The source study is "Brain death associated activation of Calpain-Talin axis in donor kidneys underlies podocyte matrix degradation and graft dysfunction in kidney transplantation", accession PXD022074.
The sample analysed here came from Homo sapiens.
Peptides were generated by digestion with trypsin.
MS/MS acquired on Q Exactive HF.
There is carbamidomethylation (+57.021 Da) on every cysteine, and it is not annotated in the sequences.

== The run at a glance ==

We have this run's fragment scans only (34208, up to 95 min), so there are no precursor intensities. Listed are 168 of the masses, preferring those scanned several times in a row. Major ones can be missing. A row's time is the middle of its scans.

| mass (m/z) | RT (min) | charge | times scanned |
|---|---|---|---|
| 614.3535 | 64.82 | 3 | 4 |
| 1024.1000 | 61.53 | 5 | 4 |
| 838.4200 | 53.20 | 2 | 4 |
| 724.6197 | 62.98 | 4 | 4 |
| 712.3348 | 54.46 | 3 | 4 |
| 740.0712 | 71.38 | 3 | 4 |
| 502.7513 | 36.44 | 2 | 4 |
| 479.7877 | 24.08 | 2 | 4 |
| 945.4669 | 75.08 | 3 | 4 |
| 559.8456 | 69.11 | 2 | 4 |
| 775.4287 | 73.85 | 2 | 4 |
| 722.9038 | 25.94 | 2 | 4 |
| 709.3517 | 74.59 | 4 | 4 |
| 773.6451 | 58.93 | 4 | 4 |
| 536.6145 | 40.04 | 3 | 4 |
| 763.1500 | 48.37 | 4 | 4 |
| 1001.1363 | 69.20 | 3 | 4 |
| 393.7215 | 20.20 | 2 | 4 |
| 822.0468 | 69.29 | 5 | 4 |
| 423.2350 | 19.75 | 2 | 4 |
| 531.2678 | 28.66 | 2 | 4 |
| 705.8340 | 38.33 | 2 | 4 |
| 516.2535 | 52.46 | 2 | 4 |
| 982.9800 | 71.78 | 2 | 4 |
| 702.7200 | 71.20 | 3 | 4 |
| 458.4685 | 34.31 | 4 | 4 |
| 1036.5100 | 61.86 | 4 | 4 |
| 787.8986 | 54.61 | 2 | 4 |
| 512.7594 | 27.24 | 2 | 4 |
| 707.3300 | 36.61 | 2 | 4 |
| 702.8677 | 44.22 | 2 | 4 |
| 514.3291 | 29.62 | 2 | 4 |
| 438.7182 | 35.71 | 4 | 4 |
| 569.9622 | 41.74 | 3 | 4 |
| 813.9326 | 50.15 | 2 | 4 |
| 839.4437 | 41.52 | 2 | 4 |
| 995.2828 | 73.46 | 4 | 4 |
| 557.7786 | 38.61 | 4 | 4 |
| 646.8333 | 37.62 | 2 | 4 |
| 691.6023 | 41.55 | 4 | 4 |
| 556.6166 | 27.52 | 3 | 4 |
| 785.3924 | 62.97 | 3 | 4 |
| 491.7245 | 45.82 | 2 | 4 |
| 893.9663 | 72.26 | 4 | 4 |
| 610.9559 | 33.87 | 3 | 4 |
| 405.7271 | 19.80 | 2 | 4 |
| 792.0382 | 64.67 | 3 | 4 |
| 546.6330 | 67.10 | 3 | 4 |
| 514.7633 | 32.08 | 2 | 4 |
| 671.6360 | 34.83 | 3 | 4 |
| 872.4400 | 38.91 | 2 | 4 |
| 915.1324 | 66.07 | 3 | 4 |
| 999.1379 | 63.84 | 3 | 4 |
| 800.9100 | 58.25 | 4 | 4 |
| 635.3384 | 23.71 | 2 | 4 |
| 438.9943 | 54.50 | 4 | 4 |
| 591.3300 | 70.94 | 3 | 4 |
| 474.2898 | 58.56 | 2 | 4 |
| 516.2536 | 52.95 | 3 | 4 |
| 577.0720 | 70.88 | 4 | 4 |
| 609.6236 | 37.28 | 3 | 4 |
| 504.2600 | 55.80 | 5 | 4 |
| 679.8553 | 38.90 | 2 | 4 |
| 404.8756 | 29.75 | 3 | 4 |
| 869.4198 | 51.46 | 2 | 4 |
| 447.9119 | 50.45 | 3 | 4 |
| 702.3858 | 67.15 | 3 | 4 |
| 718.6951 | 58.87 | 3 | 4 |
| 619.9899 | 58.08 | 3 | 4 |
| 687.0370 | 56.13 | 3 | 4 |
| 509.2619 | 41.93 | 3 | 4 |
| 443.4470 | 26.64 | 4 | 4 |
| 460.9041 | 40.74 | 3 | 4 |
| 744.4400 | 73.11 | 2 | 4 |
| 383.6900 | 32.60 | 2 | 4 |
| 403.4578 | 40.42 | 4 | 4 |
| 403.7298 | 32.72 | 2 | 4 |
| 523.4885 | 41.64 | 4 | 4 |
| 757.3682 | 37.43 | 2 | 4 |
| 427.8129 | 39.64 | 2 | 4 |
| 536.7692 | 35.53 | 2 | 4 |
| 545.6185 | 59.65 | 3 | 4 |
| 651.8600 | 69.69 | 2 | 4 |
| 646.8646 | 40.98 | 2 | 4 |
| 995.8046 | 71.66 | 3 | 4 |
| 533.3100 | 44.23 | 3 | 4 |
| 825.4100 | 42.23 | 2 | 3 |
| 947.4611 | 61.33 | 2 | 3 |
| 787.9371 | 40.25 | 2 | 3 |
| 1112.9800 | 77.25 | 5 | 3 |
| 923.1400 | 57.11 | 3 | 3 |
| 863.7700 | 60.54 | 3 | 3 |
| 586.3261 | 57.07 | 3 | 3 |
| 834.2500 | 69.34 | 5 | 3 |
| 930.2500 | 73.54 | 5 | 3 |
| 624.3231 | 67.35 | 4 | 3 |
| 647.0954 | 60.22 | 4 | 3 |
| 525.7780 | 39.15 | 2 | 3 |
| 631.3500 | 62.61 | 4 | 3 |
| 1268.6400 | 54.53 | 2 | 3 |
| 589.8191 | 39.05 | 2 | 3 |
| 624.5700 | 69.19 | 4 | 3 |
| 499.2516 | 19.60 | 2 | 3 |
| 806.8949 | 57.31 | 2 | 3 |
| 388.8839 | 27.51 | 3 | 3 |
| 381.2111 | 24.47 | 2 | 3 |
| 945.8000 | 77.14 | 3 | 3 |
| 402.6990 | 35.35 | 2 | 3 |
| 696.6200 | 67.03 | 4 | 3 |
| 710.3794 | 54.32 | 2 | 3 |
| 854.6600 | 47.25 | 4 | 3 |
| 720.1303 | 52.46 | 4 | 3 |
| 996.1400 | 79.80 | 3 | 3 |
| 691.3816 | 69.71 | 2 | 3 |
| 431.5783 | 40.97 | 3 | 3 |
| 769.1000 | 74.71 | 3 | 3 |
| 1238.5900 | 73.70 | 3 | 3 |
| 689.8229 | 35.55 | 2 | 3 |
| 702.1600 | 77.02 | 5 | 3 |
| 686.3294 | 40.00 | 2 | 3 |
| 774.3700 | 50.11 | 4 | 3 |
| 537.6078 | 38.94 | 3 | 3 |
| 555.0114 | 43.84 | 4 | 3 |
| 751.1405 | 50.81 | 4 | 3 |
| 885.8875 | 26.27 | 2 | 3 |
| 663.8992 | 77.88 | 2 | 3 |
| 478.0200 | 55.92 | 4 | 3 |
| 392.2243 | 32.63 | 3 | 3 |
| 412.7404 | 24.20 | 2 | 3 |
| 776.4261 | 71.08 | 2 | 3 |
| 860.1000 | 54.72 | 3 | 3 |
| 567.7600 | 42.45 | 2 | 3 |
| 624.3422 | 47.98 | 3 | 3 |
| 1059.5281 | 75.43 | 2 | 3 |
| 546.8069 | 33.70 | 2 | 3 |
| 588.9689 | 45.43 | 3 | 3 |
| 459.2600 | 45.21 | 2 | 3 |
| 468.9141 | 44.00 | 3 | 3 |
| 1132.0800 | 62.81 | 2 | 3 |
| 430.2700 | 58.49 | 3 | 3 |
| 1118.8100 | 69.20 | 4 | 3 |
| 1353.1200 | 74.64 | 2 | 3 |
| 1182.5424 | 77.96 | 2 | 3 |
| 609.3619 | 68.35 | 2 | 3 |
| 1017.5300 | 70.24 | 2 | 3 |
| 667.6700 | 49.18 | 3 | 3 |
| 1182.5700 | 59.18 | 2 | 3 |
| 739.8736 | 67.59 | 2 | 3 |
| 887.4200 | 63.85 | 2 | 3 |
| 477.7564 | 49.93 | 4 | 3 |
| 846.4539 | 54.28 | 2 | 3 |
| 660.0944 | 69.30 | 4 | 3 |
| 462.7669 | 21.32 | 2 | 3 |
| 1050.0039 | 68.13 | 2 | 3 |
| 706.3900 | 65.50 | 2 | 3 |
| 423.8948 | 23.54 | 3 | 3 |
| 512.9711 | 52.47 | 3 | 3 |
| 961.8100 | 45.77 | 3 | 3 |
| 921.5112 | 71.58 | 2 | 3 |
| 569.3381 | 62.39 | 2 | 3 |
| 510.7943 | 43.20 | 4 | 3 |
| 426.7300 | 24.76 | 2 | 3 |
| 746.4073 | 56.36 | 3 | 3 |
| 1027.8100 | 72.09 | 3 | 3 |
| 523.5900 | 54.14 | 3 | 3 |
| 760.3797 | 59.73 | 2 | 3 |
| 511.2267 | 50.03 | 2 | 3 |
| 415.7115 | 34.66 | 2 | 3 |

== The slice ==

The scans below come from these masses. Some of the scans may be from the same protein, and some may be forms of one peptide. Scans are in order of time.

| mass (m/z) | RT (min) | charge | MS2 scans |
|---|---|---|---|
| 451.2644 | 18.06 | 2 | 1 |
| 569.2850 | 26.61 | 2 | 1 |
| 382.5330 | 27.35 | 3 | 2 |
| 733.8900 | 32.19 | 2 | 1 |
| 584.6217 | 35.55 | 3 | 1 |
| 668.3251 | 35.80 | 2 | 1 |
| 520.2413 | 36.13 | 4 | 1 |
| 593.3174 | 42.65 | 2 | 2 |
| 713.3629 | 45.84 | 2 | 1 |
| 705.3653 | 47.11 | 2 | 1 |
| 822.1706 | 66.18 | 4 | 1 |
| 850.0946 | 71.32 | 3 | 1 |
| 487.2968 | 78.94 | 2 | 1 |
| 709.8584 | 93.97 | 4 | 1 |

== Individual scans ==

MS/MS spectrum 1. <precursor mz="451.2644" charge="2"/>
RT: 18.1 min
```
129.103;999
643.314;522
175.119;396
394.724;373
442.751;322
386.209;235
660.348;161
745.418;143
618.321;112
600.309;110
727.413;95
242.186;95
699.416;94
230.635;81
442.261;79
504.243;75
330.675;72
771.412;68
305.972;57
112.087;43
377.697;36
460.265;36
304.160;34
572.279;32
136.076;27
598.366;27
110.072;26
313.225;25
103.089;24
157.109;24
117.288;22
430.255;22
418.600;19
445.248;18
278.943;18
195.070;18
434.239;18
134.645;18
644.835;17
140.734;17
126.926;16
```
What each peak is: [(175.119, "y1+"), (304.160, "y2+"), (460.265, "y3+"), (660.348, "y5+"), (330.675, "y5++"), (394.724, "y6++"), (242.186, "b2+"), (313.225, "b3+"), (442.261, "b4+"), (598.366, "b5+"), (727.413, "b6+"), (157.109, "y1-H2O+"), (572.279, "y4-NH3+"), (643.314, "y5-NH3+"), (771.412, "y6-NH3+"), (386.209, "y6-NH3++"), (699.416, "a6+"), (442.751, "prec-NH3++"), (112.087, "imm R-NH3")]
Putative peptide: LKAERER (moderate, 80%)

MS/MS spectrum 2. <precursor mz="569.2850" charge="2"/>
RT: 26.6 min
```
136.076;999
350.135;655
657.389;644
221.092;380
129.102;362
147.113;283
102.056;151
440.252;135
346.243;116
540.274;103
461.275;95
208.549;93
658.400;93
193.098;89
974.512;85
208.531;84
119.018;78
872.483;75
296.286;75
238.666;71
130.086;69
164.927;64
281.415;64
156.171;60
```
What each peak is: [(147.113, "y1+"), (346.243, "y3+"), (461.275, "y4+"), (657.389, "y6+"), (974.512, "y9+"), (221.092, "b2+"), (350.135, "b3+"), (129.102, "y1-H2O+"), (130.086, "y1-NH3+"), (193.098, "a2+"), (440.252, "int(PVDK)"), (102.056, "imm E"), (136.076, "imm Y")]
Putative peptide: YGEMPVDKAK (very high, 99%)

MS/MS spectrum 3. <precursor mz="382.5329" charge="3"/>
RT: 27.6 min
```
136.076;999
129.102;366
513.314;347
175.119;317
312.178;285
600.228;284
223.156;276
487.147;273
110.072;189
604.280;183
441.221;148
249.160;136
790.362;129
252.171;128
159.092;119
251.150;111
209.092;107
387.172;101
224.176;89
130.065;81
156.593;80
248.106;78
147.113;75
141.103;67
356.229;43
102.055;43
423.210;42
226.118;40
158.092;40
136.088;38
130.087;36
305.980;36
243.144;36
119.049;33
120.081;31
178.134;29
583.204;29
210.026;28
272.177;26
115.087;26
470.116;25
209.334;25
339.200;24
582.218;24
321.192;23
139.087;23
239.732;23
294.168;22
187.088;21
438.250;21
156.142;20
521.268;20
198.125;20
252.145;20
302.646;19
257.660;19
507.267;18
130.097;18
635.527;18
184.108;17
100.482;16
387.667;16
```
What each peak is: [(175.119, "y1+"), (312.178, "y2+"), (156.593, "y2++"), (441.221, "y3+"), (604.280, "y4+"), (302.646, "y4++"), (790.362, "y5+"), (243.144, "b2+"), (356.229, "b3+"), (158.092, "y1-NH3+"), (294.168, "y2-H2O+"), (423.210, "y3-H2O+"), (387.172, "y5-NH3++"), (507.267, "y7-H2O++"), (226.118, "b2-NH3+"), (339.200, "b3-NH3+"), (102.055, "imm E"), (110.072, "imm H"), (136.076, "imm Y"), (159.092, "imm W")]
Putative peptide: NKIWYEHR (very high, 98%)

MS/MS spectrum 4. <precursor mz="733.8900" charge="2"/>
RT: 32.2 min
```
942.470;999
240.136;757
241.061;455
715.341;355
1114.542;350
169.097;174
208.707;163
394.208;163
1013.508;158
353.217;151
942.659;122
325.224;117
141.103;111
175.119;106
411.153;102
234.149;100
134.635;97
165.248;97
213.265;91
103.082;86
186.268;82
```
What each peak is: [(175.119, "y1+"), (942.470, "y8+"), (1013.508, "y9+"), (1114.542, "y10+"), (169.097, "b2+"), (240.136, "b3+"), (353.217, "b4+"), (141.103, "a2+"), (325.224, "a4+")]
Putative peptide: PAALTAPTSQEQPR (high, 90%)

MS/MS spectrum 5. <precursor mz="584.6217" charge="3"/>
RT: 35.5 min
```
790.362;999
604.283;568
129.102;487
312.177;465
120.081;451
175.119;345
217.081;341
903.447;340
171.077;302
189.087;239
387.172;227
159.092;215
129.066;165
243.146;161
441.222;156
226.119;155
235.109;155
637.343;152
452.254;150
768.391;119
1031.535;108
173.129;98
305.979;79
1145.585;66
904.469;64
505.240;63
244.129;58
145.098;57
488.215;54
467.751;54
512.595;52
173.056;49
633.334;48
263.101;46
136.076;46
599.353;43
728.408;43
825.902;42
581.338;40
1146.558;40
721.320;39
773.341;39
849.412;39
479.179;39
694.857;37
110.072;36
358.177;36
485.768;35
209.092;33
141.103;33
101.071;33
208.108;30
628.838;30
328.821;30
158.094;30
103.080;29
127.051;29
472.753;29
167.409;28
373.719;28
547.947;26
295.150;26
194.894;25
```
Compared with scan 3, the neutral mass is about 606.27 Da heavier. Shared peaks include that scan's y1+, y2+, y3+, y4+ and y5+. Shifted by that mass: scan 3's b2+ to 849.412 (b7+ here).
What each peak is: [(175.119, "y1+"), (312.177, "y2+"), (441.222, "y3+"), (604.283, "y4+"), (790.362, "y5+"), (903.447, "y6+"), (1031.535, "y7+"), (1145.585, "y8+"), (637.343, "y9++"), (694.857, "y10++"), (768.391, "y11++"), (512.595, "y11+++"), (825.902, "y12++"), (217.081, "b2+"), (479.179, "b4+"), (721.320, "b6+"), (849.412, "b7+"), (158.094, "y1-NH3+"), (295.150, "y2-NH3+"), (773.341, "y5-NH3+"), (387.172, "y5-NH3++"), (189.087, "a2+"), (235.109, "int(DF-CO)"), (243.146, "int(KN)"), (244.129, "int(DK)"), (263.101, "int(DF)"), (505.240, "int(FDKN)"), (110.072, "imm H"), (120.081, "imm F"), (136.076, "imm Y"), (159.092, "imm W")]
Putative peptide: TDFDKNKIWYEHR (very high, 99%)

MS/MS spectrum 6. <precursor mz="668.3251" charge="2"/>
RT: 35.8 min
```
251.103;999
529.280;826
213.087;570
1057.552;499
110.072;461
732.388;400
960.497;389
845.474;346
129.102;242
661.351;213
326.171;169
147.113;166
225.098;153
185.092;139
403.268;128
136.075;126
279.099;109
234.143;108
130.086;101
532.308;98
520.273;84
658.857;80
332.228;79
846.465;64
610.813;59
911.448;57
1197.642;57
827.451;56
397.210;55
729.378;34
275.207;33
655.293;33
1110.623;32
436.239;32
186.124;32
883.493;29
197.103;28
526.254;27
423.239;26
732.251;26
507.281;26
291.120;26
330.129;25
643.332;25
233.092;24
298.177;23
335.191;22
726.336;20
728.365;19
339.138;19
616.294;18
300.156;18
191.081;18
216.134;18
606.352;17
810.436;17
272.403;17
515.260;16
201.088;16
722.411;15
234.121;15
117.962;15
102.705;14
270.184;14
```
What each peak is: [(147.113, "y1+"), (275.207, "y2+"), (332.228, "y3+"), (403.268, "y4+"), (532.308, "y5+"), (661.351, "y6+"), (732.388, "y7+"), (845.474, "y8+"), (423.239, "y8++"), (960.497, "y9+"), (1057.552, "y10+"), (529.280, "y10++"), (610.813, "y11++"), (279.099, "b2+"), (129.102, "y1-H2O+"), (130.086, "y1-NH3+"), (520.273, "y10-H2O++"), (251.103, "a2+"), (185.092, "int(PD-CO)"), (186.124, "int(GK)"), (201.088, "int(AE)"), (213.087, "int(PD)"), (300.156, "int(DLA)"), (326.171, "int(PDL)"), (330.129, "int(AEE)"), (397.210, "int(PDLA)"), (526.254, "int(PDLAE)"), (655.293, "int(PDLAEE)"), (136.075, "imm Y")]
Putative peptide: DYPDLAEEAGKK (very high, 99%)
Further peaks fit a co-eluting peptide: HSNLYLVATTSK (2+), giving b2+ 225.098, y2+ 234.143, y3+ 335.191, b3+ 339.138, y4+ 436.239, y5+ 507.281

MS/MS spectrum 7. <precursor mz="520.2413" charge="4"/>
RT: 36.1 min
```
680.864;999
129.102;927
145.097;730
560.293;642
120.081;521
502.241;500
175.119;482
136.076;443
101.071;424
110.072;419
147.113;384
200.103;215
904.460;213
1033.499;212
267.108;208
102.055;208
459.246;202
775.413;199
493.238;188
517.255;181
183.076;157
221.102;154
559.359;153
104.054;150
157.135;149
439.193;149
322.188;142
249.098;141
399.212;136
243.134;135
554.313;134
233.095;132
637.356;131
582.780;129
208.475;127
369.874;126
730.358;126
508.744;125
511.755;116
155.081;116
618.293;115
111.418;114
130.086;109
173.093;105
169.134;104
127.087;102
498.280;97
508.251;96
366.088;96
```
What each peak is: [(175.119, "y1+"), (322.188, "y2+"), (459.246, "y3+"), (560.293, "y4+"), (775.413, "y6+"), (904.460, "y7+"), (1033.499, "y8+"), (517.255, "y8++"), (582.780, "y9++"), (618.293, "y10++"), (173.093, "b2+"), (439.193, "b4+"), (508.251, "y8-H2O++"), (508.744, "y8-NH3++"), (155.081, "b2-H2O+"), (145.097, "a2+"), (249.098, "int(EH-H2O)"), (267.108, "int(EH)"), (101.071, "imm Q"), (102.055, "imm E"), (104.054, "imm M"), (110.072, "imm H"), (120.081, "imm F")]
Putative peptide: TAEHFQEAMEESKTHFR (very high, 99%)

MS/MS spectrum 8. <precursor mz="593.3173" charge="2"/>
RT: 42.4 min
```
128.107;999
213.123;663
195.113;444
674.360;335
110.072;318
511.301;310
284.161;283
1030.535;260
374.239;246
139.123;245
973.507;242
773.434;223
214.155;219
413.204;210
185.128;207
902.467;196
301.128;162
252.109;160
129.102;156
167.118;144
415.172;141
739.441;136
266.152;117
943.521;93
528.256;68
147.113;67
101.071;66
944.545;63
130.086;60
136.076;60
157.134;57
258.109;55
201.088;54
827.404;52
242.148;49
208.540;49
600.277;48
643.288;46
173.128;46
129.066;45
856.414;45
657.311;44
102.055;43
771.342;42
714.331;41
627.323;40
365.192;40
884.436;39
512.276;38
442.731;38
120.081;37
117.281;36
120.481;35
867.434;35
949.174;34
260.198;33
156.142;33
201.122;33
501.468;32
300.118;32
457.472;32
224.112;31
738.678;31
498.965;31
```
What each peak is: none made
Putative peptide: unassigned

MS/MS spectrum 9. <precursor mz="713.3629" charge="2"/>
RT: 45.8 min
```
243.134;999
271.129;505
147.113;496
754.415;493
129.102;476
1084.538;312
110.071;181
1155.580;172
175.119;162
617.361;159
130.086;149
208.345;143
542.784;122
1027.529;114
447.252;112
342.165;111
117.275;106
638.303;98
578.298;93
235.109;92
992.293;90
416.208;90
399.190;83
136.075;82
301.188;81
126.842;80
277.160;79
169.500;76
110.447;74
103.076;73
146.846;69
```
What each peak is: [(147.113, "y1+"), (447.252, "y4+"), (617.361, "y6+"), (754.415, "y7+"), (1027.529, "y9+"), (1084.538, "y10+"), (542.784, "y10++"), (1155.580, "y11+"), (578.298, "y11++"), (271.129, "b2+"), (342.165, "b3+"), (399.190, "b4+"), (129.102, "y1-H2O+"), (130.086, "y1-NH3+"), (243.134, "a2+"), (110.071, "imm H")]
Putative peptide: [+42.0106]-DLAGCIHGLSNVK (moderate, 80%)

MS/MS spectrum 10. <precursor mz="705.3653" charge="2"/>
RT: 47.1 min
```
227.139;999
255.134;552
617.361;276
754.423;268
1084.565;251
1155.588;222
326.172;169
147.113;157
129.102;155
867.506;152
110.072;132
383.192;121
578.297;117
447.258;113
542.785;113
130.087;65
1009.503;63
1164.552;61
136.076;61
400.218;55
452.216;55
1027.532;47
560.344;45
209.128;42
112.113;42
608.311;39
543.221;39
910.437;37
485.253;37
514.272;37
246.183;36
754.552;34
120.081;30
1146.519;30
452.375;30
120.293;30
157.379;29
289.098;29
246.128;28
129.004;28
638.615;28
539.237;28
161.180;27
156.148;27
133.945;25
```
What each peak is: [(147.113, "y1+"), (246.183, "y2+"), (447.258, "y4+"), (560.344, "y5+"), (617.361, "y6+"), (754.423, "y7+"), (867.506, "y8+"), (1027.532, "y9+"), (514.272, "y9++"), (1084.565, "y10+"), (542.785, "y10++"), (1155.588, "y11+"), (578.297, "y11++"), (255.134, "b2+"), (326.172, "b3+"), (383.192, "b4+"), (543.221, "b5+"), (1164.552, "b11+"), (129.102, "y1-H2O+"), (130.087, "y1-NH3+"), (1146.519, "b11-H2O+"), (227.139, "a2+"), (289.098, "int(AGC)"), (110.072, "imm H")]
Putative peptide: [+26.0157]-DLAGCIHGLSNVK (high, 85%)

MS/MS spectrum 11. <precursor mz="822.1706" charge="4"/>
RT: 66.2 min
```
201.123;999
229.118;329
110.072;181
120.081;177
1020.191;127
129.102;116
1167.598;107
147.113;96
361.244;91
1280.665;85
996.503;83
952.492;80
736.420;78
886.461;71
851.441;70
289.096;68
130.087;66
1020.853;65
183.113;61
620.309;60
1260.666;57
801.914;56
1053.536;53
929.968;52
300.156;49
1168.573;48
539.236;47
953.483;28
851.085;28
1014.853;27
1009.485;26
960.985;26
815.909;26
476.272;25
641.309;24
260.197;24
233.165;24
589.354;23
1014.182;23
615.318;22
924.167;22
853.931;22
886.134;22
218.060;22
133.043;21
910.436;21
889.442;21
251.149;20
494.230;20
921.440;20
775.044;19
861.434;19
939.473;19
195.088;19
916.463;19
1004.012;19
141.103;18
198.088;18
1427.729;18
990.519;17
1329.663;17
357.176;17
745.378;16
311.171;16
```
What each peak is: [(147.113, "y1+"), (260.197, "y2+"), (361.244, "y3+"), (476.272, "y4+"), (589.354, "y5+"), (736.420, "y6+"), (851.441, "y7+"), (952.492, "y8+"), (1053.536, "y9+"), (1167.598, "y10+"), (1280.665, "y11+"), (1427.729, "y12+"), (960.985, "y16++"), (886.134, "y23+++"), (229.118, "b2+"), (300.156, "b3+"), (357.176, "b4+"), (861.434, "b16++"), (929.968, "b17++"), (620.309, "b17+++"), (1009.485, "b27+++"), (129.102, "y1-H2O+"), (130.087, "y1-NH3+"), (921.440, "b17-NH3++"), (201.123, "a2+"), (195.088, "int(HG)"), (218.060, "int(GC)"), (251.149, "int(IH)"), (289.096, "int(AGC)"), (110.072, "imm H"), (120.081, "imm F"), (133.043, "imm C(cam)")]
Putative peptide: DLAGCIHGLSNVKLNEHFLNTTDFLDTIK (very high, 99%)

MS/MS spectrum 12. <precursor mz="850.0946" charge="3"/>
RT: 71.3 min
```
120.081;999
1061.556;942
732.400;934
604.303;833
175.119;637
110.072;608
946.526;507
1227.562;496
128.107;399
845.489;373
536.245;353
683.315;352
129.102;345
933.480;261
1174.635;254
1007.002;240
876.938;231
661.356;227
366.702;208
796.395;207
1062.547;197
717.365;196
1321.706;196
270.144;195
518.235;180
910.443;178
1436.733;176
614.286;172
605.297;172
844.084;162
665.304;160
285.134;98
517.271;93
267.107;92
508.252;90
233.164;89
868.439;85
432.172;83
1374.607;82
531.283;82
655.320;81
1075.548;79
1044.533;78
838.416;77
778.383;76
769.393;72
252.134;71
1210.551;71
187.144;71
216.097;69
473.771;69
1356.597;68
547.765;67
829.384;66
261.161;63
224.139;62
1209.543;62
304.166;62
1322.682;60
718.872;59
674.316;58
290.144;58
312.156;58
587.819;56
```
What each peak is: [(175.119, "y1+"), (290.144, "y2+"), (517.271, "y4+"), (604.303, "y5+"), (732.400, "y6+"), (366.702, "y6++"), (845.489, "y7+"), (946.526, "y8+"), (473.771, "y8++"), (1061.556, "y9+"), (531.283, "y9++"), (1174.635, "y10+"), (587.819, "y10++"), (1321.706, "y11+"), (661.356, "y11++"), (1436.733, "y12+"), (718.872, "y12++"), (769.393, "y13++"), (876.938, "y15++"), (933.480, "y16++"), (1007.002, "y17++"), (1075.548, "y18++"), (717.365, "y18+++"), (270.144, "b2+"), (536.245, "b4+"), (683.315, "b5+"), (796.395, "b6+"), (910.443, "b7+"), (1227.562, "b10+"), (614.286, "b10++"), (1374.607, "b11+"), (1044.533, "y9-NH3+"), (868.439, "y15-NH3++"), (252.134, "b2-H2O+"), (518.235, "b4-H2O+"), (665.304, "b5-H2O+"), (778.383, "b6-H2O+"), (547.765, "b9-H2O++"), (1209.543, "b10-H2O+"), (1210.551, "b10-NH3+"), (1356.597, "b11-H2O+"), (128.107, "a1+"), (508.252, "a4+"), (655.320, "a5+"), (844.084, "prec-H2O+++"), (216.097, "int(NT)"), (233.164, "int(FL-CO)"), (261.161, "int(FL)"), (267.107, "int(EH)"), (285.134, "int(HF)"), (432.172, "int(NTTD)"), (110.072, "imm H"), (120.081, "imm F")]
Putative peptide: [+42.0106]-LNEHFLNTTDFLDTIKSNLDR (high, 85%)

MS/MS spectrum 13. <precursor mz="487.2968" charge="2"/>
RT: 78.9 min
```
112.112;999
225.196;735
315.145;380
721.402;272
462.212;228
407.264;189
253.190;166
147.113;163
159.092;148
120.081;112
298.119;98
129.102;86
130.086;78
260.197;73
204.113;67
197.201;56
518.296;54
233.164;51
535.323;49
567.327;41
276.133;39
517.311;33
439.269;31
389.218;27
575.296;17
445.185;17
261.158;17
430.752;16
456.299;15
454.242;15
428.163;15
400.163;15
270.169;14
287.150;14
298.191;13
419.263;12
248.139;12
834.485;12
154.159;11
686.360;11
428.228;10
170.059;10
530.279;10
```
What each peak is: [(147.113, "y1+"), (260.197, "y2+"), (407.264, "y3+"), (535.323, "y4+"), (721.402, "y5+"), (834.485, "y6+"), (253.190, "b2+"), (439.269, "b3+"), (567.327, "b4+"), (129.102, "y1-H2O+"), (130.086, "y1-NH3+"), (517.311, "y4-H2O+"), (518.296, "y4-NH3+"), (112.112, "a1+"), (225.196, "a2+"), (233.164, "int(FI-CO)"), (248.139, "int(QF-CO)"), (261.158, "int(FI)"), (276.133, "int(QF)"), (287.150, "int(WQ-CO)"), (315.145, "int(WQ)"), (389.218, "int(QFI)"), (428.228, "int(IWQ)"), (462.212, "int(WQF)"), (575.296, "int(IWQF)"), (120.081, "imm F"), (159.092, "imm W")]
Putative peptide: [+26.0157]-IIWQFIK (high, 90%)

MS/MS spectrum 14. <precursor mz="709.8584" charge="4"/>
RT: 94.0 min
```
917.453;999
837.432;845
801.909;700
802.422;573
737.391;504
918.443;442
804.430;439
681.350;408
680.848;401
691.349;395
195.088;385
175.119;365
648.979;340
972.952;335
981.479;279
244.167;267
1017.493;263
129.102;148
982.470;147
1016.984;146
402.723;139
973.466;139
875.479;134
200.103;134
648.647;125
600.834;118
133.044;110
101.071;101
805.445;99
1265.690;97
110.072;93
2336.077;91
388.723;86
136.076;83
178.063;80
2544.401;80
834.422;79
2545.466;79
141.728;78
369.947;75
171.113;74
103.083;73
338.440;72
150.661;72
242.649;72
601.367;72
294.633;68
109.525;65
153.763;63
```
What each peak is: [(175.119, "y1+"), (600.834, "y10++"), (680.848, "y11++"), (737.391, "y12++"), (801.909, "y13++"), (837.432, "y14++"), (917.453, "y15++"), (981.479, "y16++"), (1016.984, "y17++"), (195.088, "b2+"), (691.349, "b8+"), (804.430, "b9+"), (402.723, "b9++"), (875.479, "b10+"), (972.952, "y16-NH3++"), (171.113, "int(LG)"), (200.103, "int(AQ)"), (101.071, "imm Q"), (110.072, "imm H"), (133.044, "imm C(cam)"), (681.350, "y11++ isotope"), (1017.493, "y17++ isotope")]
Putative peptide: GHPLGATGLAQCAELCWQLRGEAGKR (high, 90%)

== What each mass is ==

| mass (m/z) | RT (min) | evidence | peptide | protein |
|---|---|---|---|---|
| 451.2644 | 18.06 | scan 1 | LKAERER (uncertain) | EEF1A1 (or a close relative), if the peptide is right |
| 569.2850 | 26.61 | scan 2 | YGEMPVDKAK | ILK |
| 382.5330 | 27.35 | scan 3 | NKIWYEHR | IDH2 |
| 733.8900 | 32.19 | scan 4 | PAALTAPTSQEQPR | IDH2 |
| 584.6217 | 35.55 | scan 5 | TDFDKNKIWYEHR | IDH2 |
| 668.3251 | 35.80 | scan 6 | DYPDLAEEAGKK | SCP2 |
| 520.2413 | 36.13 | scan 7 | TAEHFQEAMEESKTHFR | SDF4 |
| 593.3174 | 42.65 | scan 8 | unknown | - |
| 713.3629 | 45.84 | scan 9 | [+42.0106]-DLAGCIHGLSNVK (uncertain) | IDH2, if the peptide is right |
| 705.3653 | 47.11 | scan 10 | [+26.0157]-DLAGCIHGLSNVK | IDH2 |
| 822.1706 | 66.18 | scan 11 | DLAGCIHGLSNVKLNEHFLNTTDFLDTIK | IDH2 |
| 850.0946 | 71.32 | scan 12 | [+42.0106]-LNEHFLNTTDFLDTIKSNLDR | IDH2 |
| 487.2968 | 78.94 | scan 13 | [+26.0157]-IIWQFIK | IDH2 |
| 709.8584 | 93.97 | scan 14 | GHPLGATGLAQCAELCWQLRGEAGKR | SCP2 |

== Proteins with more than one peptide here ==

- Scans 3, 4, 5, 10, 11, 12 and 13: 7 peptides of Isocitrate dehydrogenase [NADP], mitochondrial (IDH2, P48735). These scans cover residues 23-36, 61-67, 276-288 and 414-447 of its 452 residues. Scan 9 may belong here too.
- Scans 6 and 14: 2 peptides of Sterol carrier protein 2 (SCP2, P22307). These scans cover residues 34-45 and 354-379 of its 547 residues.